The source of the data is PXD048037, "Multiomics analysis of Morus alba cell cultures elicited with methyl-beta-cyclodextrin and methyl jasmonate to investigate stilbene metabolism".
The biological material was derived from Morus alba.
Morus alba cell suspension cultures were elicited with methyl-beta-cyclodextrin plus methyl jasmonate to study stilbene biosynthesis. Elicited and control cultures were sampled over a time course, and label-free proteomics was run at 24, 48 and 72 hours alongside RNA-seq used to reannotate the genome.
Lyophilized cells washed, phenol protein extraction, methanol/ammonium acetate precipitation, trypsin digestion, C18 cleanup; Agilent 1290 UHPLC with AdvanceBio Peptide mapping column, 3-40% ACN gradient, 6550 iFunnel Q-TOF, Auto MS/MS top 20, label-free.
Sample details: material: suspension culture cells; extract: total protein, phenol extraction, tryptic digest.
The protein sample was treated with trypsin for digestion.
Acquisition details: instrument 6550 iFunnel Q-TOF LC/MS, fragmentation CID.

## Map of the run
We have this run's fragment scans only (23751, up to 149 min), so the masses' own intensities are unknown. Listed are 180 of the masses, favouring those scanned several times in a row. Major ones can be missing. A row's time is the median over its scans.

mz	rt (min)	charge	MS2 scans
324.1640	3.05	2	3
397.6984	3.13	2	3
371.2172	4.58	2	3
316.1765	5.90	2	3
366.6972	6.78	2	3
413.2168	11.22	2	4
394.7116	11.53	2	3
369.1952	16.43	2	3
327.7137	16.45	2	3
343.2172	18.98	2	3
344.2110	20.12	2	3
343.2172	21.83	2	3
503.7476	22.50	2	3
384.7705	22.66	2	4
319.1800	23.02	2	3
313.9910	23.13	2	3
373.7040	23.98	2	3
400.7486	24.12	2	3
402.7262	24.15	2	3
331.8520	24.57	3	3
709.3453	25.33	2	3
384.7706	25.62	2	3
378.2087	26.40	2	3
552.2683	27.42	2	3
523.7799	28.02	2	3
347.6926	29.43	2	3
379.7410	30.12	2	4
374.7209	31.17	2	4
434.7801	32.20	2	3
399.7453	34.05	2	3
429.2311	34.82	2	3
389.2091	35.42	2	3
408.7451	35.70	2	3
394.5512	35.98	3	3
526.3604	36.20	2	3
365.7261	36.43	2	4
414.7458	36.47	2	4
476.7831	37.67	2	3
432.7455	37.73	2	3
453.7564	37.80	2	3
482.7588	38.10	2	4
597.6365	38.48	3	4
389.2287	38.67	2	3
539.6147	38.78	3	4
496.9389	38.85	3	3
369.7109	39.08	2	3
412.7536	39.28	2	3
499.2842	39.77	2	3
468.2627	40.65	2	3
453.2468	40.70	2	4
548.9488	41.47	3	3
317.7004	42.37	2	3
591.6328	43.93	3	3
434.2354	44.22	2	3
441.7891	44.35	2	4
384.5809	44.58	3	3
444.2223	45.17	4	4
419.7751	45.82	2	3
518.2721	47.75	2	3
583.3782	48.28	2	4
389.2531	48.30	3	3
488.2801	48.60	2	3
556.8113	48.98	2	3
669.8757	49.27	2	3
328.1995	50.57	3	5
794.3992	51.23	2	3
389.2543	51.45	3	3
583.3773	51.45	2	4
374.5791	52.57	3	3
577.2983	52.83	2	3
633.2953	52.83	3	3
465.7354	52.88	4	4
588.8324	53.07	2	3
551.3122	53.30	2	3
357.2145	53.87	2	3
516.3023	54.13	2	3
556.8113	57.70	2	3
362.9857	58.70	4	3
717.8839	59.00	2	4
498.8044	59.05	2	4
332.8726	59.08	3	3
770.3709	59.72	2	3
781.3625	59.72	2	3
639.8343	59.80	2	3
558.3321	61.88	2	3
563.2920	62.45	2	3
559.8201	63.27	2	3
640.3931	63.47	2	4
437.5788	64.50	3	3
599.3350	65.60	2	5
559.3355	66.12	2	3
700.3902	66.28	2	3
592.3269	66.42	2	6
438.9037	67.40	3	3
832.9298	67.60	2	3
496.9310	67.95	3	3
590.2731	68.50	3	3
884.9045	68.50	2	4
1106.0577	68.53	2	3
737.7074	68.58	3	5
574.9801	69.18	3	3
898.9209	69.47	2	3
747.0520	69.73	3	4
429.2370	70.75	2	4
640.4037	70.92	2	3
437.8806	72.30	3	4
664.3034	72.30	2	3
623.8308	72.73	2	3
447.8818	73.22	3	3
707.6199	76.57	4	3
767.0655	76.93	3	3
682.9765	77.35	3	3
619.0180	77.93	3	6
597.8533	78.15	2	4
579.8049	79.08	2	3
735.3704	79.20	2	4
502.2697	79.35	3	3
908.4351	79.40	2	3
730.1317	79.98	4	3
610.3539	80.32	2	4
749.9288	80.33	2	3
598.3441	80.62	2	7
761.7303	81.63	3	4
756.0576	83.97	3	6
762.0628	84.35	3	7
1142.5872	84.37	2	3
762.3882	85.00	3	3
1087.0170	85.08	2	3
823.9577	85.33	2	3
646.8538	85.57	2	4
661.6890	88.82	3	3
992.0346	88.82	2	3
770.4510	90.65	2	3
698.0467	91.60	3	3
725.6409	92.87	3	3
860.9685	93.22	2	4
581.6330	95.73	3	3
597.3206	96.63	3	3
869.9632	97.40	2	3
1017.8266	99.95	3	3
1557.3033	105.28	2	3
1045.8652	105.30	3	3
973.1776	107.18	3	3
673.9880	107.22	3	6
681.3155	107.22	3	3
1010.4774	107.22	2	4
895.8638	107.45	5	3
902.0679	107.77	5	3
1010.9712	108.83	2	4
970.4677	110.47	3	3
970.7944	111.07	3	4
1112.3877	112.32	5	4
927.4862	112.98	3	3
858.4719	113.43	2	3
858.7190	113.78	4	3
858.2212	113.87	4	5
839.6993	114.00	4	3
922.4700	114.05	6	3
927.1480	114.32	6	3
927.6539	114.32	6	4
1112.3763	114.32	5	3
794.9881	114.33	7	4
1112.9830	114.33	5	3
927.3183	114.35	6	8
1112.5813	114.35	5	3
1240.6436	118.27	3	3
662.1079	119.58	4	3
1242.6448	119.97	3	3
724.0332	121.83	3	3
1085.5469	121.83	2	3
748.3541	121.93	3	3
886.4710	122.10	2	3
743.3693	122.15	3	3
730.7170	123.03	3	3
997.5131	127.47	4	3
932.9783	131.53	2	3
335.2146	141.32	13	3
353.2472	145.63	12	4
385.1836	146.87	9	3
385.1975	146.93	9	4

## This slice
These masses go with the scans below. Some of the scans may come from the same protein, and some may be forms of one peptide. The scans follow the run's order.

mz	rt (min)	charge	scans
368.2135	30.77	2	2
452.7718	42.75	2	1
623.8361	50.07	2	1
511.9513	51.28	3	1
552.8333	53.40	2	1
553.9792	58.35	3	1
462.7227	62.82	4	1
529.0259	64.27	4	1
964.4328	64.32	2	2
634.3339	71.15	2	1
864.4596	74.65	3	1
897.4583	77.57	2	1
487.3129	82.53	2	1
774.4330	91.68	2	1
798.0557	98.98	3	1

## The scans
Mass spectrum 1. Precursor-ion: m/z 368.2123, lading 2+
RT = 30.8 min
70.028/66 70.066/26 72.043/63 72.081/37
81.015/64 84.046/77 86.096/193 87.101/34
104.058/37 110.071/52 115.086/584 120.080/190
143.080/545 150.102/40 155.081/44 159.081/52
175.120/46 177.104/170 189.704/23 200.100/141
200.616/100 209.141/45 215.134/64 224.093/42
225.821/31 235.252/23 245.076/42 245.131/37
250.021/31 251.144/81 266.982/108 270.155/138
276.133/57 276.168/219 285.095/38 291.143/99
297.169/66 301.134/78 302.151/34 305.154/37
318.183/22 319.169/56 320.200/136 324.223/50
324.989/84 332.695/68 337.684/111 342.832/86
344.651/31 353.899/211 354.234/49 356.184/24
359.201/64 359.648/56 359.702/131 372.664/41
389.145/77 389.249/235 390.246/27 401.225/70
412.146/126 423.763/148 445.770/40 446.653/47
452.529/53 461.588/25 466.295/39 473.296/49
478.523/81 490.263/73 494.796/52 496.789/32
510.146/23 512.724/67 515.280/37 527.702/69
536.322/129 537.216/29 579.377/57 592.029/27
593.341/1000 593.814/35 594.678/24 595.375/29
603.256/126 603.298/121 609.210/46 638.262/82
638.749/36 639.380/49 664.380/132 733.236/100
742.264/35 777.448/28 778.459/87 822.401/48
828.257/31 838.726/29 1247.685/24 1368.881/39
Possible peptides:
1. AAGFLTR (99%)
Fragment annotation: 593.34 -> y5, 115.09 -> a2, 143.08 -> b2, 389.25 -> y3, 276.17 -> y2, 86.10 -> Imm-L/I, 120.08 -> Imm-F, 200.10 -> b3, 664.38 -> y6, 359.70 -> parent-NH3(2+), 536.32 -> y4, 332.70 -> y6(2+), 297.17 -> y5(2+), 359.20 -> parent-H2O(2+), 276.13 -> int(AGF), 175.12 -> y1, 87.10 -> Imm-L/I M+1, 318.18 -> int(GFL)

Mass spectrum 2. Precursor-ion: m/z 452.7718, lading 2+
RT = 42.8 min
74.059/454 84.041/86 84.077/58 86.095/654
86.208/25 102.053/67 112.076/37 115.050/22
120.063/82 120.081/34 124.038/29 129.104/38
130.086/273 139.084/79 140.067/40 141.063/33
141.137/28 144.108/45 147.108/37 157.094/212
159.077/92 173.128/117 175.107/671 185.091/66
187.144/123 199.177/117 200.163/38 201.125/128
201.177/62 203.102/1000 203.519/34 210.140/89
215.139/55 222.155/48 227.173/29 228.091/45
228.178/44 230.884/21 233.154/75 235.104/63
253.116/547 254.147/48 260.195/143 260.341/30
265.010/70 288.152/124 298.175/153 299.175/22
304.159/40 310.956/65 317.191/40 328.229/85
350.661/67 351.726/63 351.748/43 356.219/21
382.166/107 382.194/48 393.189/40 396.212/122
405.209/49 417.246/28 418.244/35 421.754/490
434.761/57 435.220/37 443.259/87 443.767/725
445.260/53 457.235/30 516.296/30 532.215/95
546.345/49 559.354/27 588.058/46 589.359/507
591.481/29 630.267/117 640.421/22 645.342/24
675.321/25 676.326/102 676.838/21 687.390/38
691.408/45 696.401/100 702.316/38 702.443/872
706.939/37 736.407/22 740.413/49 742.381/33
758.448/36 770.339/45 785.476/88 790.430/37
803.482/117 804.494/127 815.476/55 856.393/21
Possible peptides:
1. TTITEVIK (85%)
Fragment annotation: 203.10 -> b2, 702.44 -> y6, 443.77 -> parent-H2O(2+), 175.11 -> a2, 86.10 -> Imm-L/I, 589.36 -> y5, 74.06 -> a1, 130.09 -> y1-NH3, 298.18 -> b3-H2O, 260.20 -> y2, 187.14 -> int(TI-CO), 803.48 -> y7, 785.48 -> y7-H2O, 102.05 -> Imm-E, 185.09 -> b2-H2O, 351.73 -> y6(2+), 215.14 -> int(TI), 740.41 -> b7-H2O, 645.34 -> b6

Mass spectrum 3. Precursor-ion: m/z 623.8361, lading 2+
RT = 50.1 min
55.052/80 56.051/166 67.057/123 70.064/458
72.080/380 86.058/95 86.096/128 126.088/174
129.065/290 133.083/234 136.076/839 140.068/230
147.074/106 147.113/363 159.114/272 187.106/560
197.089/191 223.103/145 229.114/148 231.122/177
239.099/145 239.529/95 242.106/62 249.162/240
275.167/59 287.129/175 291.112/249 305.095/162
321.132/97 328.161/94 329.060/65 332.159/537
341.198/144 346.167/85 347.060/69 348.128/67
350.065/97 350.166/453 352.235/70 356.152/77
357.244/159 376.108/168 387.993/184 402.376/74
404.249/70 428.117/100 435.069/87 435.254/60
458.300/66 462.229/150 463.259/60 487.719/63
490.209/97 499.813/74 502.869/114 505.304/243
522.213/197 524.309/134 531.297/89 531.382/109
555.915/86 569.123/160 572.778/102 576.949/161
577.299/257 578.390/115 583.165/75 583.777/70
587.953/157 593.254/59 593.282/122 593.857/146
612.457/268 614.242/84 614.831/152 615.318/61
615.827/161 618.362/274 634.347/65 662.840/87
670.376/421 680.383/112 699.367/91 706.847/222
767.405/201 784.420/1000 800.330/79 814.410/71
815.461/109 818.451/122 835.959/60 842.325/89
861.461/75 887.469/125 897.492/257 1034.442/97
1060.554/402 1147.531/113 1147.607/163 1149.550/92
Possible peptides:
1. VSYINPDTPLK (99%)
Fragment annotation: 784.42 -> y7, 136.08 -> Imm-Y, 187.11 -> b2, 332.16 -> b3-H2O, 70.06 -> Imm-P, 350.17 -> b3, 670.38 -> y6, 1060.55 -> y9, 72.08 -> Imm-V, 147.11 -> y1, 159.11 -> a2, 897.49 -> y8, 577.30 -> b5, 767.41 -> y7-NH3, 1147.61 -> y10, 357.24 -> y3, 614.83 -> parent-H2O(2+), 86.10 -> Imm-L/I, 458.30 -> y4, 615.32 -> parent-NH3(2+), 463.26 -> b4

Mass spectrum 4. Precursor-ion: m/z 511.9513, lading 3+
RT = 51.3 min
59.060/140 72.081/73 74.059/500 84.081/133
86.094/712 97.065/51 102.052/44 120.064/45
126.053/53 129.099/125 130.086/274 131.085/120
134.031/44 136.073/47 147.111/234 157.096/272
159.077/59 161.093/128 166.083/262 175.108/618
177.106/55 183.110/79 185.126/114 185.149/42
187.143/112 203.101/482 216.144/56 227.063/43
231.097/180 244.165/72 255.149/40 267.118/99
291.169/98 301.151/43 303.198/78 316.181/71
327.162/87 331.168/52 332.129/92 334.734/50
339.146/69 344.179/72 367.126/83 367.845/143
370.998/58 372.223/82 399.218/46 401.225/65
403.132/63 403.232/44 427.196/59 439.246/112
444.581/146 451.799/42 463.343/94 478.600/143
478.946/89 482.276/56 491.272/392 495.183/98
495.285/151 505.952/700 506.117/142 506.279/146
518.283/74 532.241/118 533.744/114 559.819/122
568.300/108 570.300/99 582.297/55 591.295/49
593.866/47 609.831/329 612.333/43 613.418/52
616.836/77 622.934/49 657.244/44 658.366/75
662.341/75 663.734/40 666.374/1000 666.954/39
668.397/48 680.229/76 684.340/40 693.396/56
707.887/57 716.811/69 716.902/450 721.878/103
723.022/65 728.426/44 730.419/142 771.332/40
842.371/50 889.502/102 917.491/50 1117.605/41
Compared with scan 2, the neutral mass is about 629.30 Da heavier. Recurring here: that scan's b2. Shifted by that mass, divided by the ion's charge: scan 2's y2 to 889.50 (y8 here), y6(2+) to 666.37 (y12(2+) here).
Possible peptides:
1. TTITEVIKTEDGVK (99%)
Fragment annotation: 666.37 -> y12(2+), 86.09 -> Imm-L/I, 505.95 -> parent-H2O(3+), 175.11 -> a2, 74.06 -> y1(2+), 203.10 -> b2, 716.90 -> y13(2+), 609.83 -> y11(2+), 130.09 -> y1-NH3, 157.10 -> int(GV), 147.11 -> y1, 231.10 -> int(TE), 444.58 -> y12(3+), 506.28 -> parent-NH3(3+), 84.08 -> Imm-K-NH3, 889.50 -> y8, 303.20 -> y3, 72.08 -> Imm-V, 344.18 -> int(ITE), 316.18 -> b3, 707.89 -> y13-H2O(2+), 399.22 -> b4-H2O, 1117.61 -> y10

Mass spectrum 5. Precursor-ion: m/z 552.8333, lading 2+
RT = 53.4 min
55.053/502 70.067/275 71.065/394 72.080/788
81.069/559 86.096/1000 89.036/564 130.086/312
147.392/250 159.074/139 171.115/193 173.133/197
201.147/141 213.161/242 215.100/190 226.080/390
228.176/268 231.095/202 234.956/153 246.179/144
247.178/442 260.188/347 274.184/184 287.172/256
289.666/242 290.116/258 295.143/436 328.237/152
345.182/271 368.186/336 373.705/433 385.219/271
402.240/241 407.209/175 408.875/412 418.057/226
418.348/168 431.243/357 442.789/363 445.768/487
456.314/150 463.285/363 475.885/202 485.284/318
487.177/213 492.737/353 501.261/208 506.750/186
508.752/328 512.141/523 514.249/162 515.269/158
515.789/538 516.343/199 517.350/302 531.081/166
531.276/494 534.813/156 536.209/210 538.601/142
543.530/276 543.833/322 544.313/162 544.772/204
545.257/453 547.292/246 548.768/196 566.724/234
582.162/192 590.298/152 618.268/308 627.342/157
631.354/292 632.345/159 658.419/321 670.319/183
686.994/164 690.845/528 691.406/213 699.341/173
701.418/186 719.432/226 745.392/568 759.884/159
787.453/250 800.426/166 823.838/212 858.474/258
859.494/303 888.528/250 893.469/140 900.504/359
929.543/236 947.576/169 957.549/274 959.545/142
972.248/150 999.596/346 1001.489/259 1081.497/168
Possible peptides:
1. RVEFVNLVK with an M+1 precursor (35%)
Fragment annotation: 86.10 -> Imm-L/I, 72.08 -> Imm-V, 745.39 -> b6, 368.19 -> b3-NH3, 130.09 -> y1-NH3, 631.35 -> b5, 957.55 -> b8, 385.22 -> b3, 228.18 -> a2, 858.47 -> b7, 929.54 -> y8-H2O, 719.43 -> y6, 515.27 -> b4-NH3, 246.18 -> y2

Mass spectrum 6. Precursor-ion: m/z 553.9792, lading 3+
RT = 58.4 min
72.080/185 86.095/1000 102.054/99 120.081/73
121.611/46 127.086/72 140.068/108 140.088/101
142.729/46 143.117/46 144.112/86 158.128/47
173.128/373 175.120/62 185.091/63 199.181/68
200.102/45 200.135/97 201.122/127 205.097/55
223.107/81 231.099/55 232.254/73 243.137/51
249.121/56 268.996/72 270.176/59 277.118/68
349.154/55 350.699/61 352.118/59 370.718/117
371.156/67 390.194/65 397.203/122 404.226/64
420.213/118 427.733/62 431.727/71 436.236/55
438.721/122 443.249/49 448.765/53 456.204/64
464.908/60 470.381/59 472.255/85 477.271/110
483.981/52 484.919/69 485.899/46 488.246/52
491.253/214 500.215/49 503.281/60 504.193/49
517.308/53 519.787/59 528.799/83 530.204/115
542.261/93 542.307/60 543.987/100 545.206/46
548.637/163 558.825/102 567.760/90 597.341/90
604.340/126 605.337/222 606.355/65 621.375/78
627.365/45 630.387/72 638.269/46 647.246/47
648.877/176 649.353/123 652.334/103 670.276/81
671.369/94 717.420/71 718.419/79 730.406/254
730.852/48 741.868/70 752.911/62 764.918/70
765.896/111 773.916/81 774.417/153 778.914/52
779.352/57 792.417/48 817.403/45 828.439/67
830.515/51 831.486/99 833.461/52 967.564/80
Possible peptides:
1. LSYSAK[Carbamyl]HILIATGSR (70%)
Fragment annotation: 86.10 -> Imm-L/I, 173.13 -> a2, 730.41 -> y13(2+), 491.25 -> y5, 648.88 -> y12(2+), 201.12 -> b2, 604.34 -> y6, 420.21 -> y4, 671.37 -> b12(2+), 472.26 -> b8(2+), 528.80 -> b9(2+), 773.92 -> y14(2+), 967.56 -> y9, 717.42 -> y7, 764.92 -> y14-H2O(2+), 175.12 -> y1, 350.70 -> y7-NH3(2+), 519.79 -> b9-H2O(2+), 830.52 -> y8

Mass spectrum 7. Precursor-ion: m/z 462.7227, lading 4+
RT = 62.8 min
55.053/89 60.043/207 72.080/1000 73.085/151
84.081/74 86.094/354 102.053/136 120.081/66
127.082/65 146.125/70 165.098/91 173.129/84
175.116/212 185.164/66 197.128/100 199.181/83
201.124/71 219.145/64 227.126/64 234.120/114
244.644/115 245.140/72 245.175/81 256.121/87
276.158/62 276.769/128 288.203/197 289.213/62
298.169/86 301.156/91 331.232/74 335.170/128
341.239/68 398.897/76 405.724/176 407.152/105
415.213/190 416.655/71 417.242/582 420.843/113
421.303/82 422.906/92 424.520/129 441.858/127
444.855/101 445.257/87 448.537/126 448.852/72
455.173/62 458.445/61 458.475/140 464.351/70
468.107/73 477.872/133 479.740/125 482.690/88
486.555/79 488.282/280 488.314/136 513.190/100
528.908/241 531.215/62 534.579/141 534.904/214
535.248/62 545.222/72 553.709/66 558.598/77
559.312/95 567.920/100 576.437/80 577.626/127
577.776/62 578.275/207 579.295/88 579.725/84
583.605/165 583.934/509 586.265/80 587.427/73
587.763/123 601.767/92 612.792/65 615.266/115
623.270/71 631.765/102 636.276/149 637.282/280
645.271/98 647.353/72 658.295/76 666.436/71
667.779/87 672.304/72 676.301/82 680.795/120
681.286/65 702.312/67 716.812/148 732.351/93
Possible peptides:
1. VFDKDQNGFISAAELR and a potassium ion in place of a proton (+37.956 Da), position not fixed by the fragments (90%)
Fragment annotation: 72.08 -> Imm-V, 417.24 -> y3, 86.09 -> Imm-L/I, 488.28 -> y4, 175.12 -> y1, 60.04 -> Imm-S, 288.20 -> y2, 583.61 -> y15(3+), 636.28 -> b11-H2O(2+), 534.58 -> y14(3+), 458.48 -> parent-NH3(4+), 102.05 -> Imm-E, 680.80 -> b12(2+), 244.64 -> y4(2+), 645.27 -> b11(2+), 559.31 -> y5, 601.77 -> b10(2+), 84.08 -> Imm-K-NH3, 545.22 -> b9(2+), 120.08 -> Imm-F, 219.15 -> a2

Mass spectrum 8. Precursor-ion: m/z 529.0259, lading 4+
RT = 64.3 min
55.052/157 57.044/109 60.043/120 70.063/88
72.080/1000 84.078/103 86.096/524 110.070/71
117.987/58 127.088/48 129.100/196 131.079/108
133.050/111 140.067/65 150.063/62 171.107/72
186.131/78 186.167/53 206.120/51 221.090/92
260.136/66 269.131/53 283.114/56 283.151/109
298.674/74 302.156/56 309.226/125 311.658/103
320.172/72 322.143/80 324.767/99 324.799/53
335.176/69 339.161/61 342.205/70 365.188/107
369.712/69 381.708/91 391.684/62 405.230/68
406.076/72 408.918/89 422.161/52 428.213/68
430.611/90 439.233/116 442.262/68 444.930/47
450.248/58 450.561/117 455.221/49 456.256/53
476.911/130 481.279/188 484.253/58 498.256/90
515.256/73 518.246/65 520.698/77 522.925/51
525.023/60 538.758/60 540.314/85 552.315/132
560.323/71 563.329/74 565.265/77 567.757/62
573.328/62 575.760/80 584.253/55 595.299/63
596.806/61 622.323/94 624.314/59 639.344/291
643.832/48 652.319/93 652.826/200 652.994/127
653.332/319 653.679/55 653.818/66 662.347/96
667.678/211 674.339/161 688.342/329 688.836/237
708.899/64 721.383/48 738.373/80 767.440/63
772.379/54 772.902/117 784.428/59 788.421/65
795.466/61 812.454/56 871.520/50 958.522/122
Possible peptides:
1. LGAAHLGLGHFDDAVSAYK[Carbamyl]K (30%)
2. LGAAHLGLGHFDDAVSAYKK[Carbamyl] (10%)
Fragment annotation for the leading candidate: 72.08 -> Imm-V, 86.10 -> Imm-L/I, 688.34 -> b14(2+), 653.33 -> b13(2+) M+1, 639.34 -> y5, 652.83 -> b13(2+), 481.28 -> y3, 552.32 -> y4, 311.66 -> y5-NH3(2+), 622.32 -> y5-NH3, 738.37 -> y13-H2O(2+), 563.33 -> b6, 320.17 -> y5(2+), 110.07 -> Imm-H, 369.71 -> y6(2+), 405.23 -> y7(2+), 653.82 -> y11-NH3(2+), 595.30 -> b12(2+), 450.25 -> b5, 772.38 -> b16-H2O(2+), 721.38 -> y6-NH3

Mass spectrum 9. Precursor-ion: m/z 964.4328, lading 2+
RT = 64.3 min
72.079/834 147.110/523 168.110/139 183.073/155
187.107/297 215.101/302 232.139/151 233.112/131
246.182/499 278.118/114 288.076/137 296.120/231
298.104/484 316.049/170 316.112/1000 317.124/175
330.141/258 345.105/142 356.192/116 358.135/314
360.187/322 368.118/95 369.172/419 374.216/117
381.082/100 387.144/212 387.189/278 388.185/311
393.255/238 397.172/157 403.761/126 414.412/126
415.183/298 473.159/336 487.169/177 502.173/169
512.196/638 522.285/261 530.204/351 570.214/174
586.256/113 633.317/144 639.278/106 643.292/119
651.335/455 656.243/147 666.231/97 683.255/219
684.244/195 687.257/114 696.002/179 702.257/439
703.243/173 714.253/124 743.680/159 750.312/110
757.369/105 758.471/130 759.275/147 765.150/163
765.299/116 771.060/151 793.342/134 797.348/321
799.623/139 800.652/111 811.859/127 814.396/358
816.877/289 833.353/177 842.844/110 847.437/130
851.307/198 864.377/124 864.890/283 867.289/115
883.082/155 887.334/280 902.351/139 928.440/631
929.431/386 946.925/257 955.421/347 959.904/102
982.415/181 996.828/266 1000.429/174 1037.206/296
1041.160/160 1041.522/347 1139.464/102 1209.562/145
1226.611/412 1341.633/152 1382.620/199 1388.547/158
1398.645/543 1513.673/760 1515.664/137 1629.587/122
Possible peptides:
1. EADVDGDGQINYEEFVK (99%)
Fragment annotation: 316.11 -> b3, 72.08 -> Imm-V, 1513.67 -> y13, 512.20 -> b5-H2O, 928.44 -> y7, 1398.65 -> y12, 246.18 -> y2, 298.10 -> b3-H2O, 651.34 -> y5, 702.26 -> b7, 1226.61 -> y10, 814.40 -> y6, 530.20 -> b5, 955.42 -> parent-H2O(2+), 1041.52 -> y8, 358.14 -> int(GDGQ), 215.10 -> int(DV), 415.18 -> b4, 187.11 -> int(DV-CO), 887.33 -> b9, 387.19 -> a4, 522.29 -> y4, 393.26 -> y3, 684.24 -> b7-H2O, 982.42 -> b10-H2O, 1000.43 -> b10, 1388.55 -> b13-H2O, 397.17 -> b4-H2O, 183.07 -> b2-H2O, 1341.63 -> y11, 759.28 -> b8, 1209.56 -> y10-NH3, 633.32 -> y5-H2O, 345.11 -> int(DGDG), 864.38 -> y15(2+), 356.19 -> int(QIN)

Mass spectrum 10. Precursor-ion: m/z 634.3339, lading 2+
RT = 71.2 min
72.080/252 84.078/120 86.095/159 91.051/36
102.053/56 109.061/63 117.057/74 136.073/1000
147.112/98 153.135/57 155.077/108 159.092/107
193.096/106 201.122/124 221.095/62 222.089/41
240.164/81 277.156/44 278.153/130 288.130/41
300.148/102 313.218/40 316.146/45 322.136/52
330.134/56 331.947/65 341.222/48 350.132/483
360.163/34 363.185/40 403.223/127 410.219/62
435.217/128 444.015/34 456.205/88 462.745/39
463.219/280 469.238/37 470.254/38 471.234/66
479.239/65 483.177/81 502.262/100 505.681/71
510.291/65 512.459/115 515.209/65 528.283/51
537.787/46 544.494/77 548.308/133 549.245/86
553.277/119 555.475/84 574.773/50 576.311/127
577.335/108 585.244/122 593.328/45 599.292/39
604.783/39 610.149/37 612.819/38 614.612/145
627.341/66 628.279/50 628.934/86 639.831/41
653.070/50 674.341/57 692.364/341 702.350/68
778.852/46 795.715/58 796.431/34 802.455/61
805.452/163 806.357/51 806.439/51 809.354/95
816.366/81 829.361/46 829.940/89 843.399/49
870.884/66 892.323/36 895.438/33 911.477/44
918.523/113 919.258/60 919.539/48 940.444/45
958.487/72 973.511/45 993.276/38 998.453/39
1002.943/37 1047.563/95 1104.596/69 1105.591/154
Possible peptides:
1. YGEIIDSVIMK (99%)
Fragment annotation: 136.07 -> Imm-Y, 350.13 -> b3, 692.36 -> y6, 463.22 -> b4, 72.08 -> Imm-V, 805.45 -> y7, 86.10 -> Imm-L/I, 548.31 -> a5, 278.15 -> y2, 403.22 -> y7(2+), 576.31 -> b5, 918.52 -> y8, 577.34 -> y5, 193.10 -> a2, 147.11 -> y1, 1047.56 -> y9, 1104.60 -> y10, 221.10 -> b2, 322.14 -> a3

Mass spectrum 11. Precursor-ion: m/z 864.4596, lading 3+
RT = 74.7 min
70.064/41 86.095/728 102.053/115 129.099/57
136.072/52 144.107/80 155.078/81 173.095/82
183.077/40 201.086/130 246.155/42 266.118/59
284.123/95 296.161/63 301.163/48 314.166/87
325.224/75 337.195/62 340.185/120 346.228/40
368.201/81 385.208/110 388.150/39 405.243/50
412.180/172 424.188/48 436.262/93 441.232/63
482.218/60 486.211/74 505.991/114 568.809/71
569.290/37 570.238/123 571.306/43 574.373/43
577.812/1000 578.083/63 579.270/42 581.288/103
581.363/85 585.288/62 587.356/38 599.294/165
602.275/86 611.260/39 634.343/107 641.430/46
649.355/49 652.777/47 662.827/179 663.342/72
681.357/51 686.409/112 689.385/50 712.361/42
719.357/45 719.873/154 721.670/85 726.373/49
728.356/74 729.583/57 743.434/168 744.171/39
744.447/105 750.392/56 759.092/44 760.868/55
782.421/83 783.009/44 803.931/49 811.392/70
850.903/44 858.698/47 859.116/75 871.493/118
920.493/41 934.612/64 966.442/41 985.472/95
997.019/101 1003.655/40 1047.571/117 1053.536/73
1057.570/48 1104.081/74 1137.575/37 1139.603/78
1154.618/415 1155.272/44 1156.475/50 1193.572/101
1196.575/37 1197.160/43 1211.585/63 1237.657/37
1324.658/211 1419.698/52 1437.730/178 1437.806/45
Possible peptides:
1. EALADVEEKPEIIPGEQGVIEVAR (99%)
Fragment annotation: 577.81 -> y11(2+), 86.10 -> Imm-L/I, 1154.62 -> y11, 1324.66 -> b12, 662.83 -> b12(2+), 1437.73 -> b13, 412.18 -> int(PGEQ), 743.43 -> y7, 599.29 -> b6, 201.09 -> b2, 340.19 -> int(PEI), 871.49 -> y8, 102.05 -> a1, 686.41 -> y6, 385.21 -> b4, 634.34 -> y12(2+), 581.29 -> b6-H2O, 1193.57 -> b11-H2O, 997.02 -> y18(2+), 985.47 -> b9, 284.12 -> int(PGE), 436.26 -> y8(2+), 314.17 -> b3, 173.10 -> a2, 1139.60 -> y21(2+), 1104.08 -> y20(2+), 728.36 -> b7, 568.81 -> y11-H2O(2+), 296.16 -> b3-H2O, 1211.59 -> b11, 482.22 -> b5-H2O, 803.93 -> y15(2+), 1057.57 -> y10, 571.31 -> a6, 246.16 -> y2, 70.06 -> Imm-P, 183.08 -> b2-H2O, 587.36 -> y5, 1137.58 -> y11-NH3, 569.29 -> y11-NH3(2+)

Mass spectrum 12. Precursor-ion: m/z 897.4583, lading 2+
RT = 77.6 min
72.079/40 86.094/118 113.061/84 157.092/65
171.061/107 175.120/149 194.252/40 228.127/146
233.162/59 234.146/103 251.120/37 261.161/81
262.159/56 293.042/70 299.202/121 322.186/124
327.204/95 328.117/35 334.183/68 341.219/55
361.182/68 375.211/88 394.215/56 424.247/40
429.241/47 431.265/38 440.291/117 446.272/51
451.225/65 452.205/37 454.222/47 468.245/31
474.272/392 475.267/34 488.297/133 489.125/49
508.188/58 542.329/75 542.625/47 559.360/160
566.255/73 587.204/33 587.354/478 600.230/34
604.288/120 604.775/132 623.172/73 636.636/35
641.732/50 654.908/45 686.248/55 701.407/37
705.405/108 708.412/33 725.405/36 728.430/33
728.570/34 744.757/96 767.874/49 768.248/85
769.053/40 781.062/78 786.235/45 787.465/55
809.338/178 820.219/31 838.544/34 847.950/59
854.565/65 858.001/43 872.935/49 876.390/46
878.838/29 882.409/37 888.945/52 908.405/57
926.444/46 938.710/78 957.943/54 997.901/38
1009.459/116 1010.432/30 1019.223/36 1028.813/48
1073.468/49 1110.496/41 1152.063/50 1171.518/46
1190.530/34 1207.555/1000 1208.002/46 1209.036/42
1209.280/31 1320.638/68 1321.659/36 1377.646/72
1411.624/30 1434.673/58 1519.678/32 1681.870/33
Possible peptides:
1. IFVGGIPTTVNEDEFR (99%)
Fragment annotation: 1207.56 -> y10, 587.35 -> b6, 474.27 -> b5, 809.34 -> y6, 559.36 -> a6, 175.12 -> y1, 322.19 -> y2, 604.29 -> y10(2+), 86.09 -> Imm-L/I, 1009.46 -> y8, 327.20 -> int(VGGI), 261.16 -> b2, 566.26 -> y4, 1377.65 -> y12, 1320.64 -> y11, 451.23 -> y3, 233.16 -> a2, 1434.67 -> y13, 908.41 -> y7, 888.95 -> parent-NH3(2+), 446.27 -> a5, 1110.50 -> y9, 72.08 -> Imm-V, 1190.53 -> y10-NH3

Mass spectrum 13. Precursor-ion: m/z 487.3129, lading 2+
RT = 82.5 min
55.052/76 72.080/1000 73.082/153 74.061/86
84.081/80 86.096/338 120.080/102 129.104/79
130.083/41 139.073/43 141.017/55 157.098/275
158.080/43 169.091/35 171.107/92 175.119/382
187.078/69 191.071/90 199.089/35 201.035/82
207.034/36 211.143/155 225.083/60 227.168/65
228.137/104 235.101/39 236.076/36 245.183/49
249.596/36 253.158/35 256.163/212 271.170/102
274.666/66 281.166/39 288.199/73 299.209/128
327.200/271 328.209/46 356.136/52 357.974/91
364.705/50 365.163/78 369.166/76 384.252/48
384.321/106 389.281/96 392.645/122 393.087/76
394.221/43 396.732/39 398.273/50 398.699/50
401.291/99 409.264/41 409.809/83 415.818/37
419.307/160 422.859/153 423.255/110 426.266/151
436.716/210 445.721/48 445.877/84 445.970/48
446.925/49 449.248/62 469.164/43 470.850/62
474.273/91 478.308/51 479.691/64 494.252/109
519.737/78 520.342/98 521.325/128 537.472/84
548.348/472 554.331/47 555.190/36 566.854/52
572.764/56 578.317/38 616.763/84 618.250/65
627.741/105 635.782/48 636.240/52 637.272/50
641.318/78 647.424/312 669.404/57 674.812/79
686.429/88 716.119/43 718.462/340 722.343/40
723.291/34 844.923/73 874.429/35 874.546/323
Possible peptides:
1. VGVAVFLLR (99%)
Fragment annotation: 72.08 -> Imm-V, 548.35 -> y4, 175.12 -> y1, 718.46 -> y6, 86.10 -> Imm-L/I, 874.55 -> y8, 647.42 -> y5, 157.10 -> b2, 327.20 -> b4, 256.16 -> b3, 73.08 -> Imm-V M+1, 426.27 -> b5, 299.21 -> a4, 271.17 -> y2-NH3, 120.08 -> Imm-F, 401.29 -> y3, 686.43 -> b7, 129.10 -> a2, 288.20 -> y2, 478.31 -> parent-H2O(2+), 398.27 -> a5, 384.25 -> y3-NH3, 409.26 -> y7(2+)

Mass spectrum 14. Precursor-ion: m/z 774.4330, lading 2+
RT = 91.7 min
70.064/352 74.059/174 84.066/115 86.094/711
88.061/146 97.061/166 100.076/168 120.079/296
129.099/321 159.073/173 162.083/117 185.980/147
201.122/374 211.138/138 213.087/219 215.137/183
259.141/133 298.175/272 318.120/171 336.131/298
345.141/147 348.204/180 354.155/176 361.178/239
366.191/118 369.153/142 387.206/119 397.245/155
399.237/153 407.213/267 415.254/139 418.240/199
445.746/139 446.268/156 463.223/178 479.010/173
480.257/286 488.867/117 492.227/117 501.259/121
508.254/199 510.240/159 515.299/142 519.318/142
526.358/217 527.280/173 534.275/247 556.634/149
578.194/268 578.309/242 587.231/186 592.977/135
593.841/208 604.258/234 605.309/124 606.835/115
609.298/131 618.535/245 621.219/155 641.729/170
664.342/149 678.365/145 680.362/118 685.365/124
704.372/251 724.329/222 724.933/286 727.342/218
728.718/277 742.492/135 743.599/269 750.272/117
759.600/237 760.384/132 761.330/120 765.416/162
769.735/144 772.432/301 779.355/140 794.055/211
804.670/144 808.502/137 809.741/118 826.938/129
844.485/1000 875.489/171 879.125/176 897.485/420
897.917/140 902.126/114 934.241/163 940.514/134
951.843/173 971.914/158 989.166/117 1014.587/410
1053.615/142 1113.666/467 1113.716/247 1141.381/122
Possible peptides:
1. MFGVVGIPVTSLATR (90%)
Fragment annotation: 844.49 -> y8, 86.09 -> Imm-L/I, 1113.67 -> y11, 1014.59 -> y10, 70.06 -> Imm-P, 336.13 -> b3, 120.08 -> Imm-F, 298.18 -> int(PVT), 704.37 -> b7, 534.28 -> b5, 74.06 -> Imm-T, 318.12 -> b3-H2O, 765.42 -> parent-H2O(2+), 259.14 -> y2-NH3

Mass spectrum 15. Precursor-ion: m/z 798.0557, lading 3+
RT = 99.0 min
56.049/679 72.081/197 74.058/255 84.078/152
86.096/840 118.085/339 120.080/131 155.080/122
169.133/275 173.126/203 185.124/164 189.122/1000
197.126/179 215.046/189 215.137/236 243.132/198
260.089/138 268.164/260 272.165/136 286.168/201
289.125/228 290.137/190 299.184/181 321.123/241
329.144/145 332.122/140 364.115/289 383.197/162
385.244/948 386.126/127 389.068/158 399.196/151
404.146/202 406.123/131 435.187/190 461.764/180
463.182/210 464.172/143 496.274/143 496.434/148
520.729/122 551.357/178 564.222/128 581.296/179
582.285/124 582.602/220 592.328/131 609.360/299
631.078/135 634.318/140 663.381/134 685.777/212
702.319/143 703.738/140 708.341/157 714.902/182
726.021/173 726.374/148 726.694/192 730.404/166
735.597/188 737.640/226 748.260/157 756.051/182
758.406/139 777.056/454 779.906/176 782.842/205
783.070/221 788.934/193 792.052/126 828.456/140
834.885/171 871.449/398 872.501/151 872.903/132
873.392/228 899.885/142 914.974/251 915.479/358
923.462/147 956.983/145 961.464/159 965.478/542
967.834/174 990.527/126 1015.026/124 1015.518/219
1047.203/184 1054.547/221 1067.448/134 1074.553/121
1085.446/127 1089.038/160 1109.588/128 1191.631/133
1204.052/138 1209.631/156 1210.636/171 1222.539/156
Possible peptides:
1. SEM[Oxidation]VTSPSLEEIIHYDLWAR (60%)
Fragment annotation: 86.10 -> Imm-L/I, 965.48 -> y16(2+), 871.45 -> y14(2+), 915.48 -> y15(2+) M+1, 364.12 -> b3, 74.06 -> Imm-T, 914.97 -> y15(2+), 463.18 -> b4, 72.08 -> Imm-V, 435.19 -> a4, 956.98 -> y16-NH3(2+), 792.05 -> parent-H2O(3+), 1015.03 -> y17(2+)

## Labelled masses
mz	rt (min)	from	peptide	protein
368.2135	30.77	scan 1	AAGFLTR	30S ribosomal protein S9 (W9QBL3)
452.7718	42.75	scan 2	TTITEVIK	Glutathione reductase (A0A6G8IU05)
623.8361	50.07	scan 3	VSYINPDTPLK	L-ascorbate oxidase-like protein (W9SSL4)
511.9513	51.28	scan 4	TTITEVIKTEDGVK	Glutathione reductase (A0A6G8IU05)
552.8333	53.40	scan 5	RVEFVNLVK with an M+1 precursor (only a guess)	4-hydroxy-tetrahydrodipicolinate synthase (W9QS36), if the peptide is right
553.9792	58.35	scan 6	LSYSAK[Carbamyl]HILIATGSR (uncertain)	Glutathione reductase (A0A6G8IU05), if the peptide is right
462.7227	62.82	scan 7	VFDKDQNGFISAAELR, carrying a potassium ion in place of a proton (+37.956 Da) at an undetermined site	Calmodulin-related protein (W9SI08)
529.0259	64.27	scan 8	LGAAHLGLGHFDDAVSAYK[Carbamyl]K (only a guess)	Heat shock protein STI (W9R4M6), if the peptide is right
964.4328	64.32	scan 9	EADVDGDGQINYEEFVK	Calmodulin-related protein (W9SI08)
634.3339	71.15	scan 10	YGEIIDSVIMK	Nuclear polyadenylated RNA-binding protein 4 (W9SBD2)
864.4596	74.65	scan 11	EALADVEEKPEIIPGEQGVIEVAR	DXR
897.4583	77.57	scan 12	IFVGGIPTTVNEDEFR	Nuclear polyadenylated RNA-binding protein 4 (W9SBD2)
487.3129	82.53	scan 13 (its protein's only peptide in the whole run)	VGVAVFLLR	Nudix hydrolase 1 (W9R2E8) (rests on one peptide)
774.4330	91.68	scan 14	MFGVVGIPVTSLATR	2-hydroxyacyl-CoA lyase (W9S901)
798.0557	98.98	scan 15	SEM[Oxidation]VTSPSLEEIIHYDLWAR (uncertain)	DXR, if the peptide is right

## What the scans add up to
- Scans 2 and 4: 2 peptides of Glutathione reductase (GR, A0A6G8IU05, Morus alba). These scans cover residues 262-275 of its 496 residues. Scan 6 may belong here too.
- Scans 7 and 9: 2 peptides of Calmodulin-related protein (L484_022525, W9SI08, Morus notabilis). These scans cover residues 92-107 and 128-144 of its 149 residues.
- Scans 10 and 12: 2 peptides of Nuclear polyadenylated RNA-binding protein 4 (L484_020568, W9SBD2, Morus notabilis). These scans cover residues 97-107 and 164-179 of its 422 residues.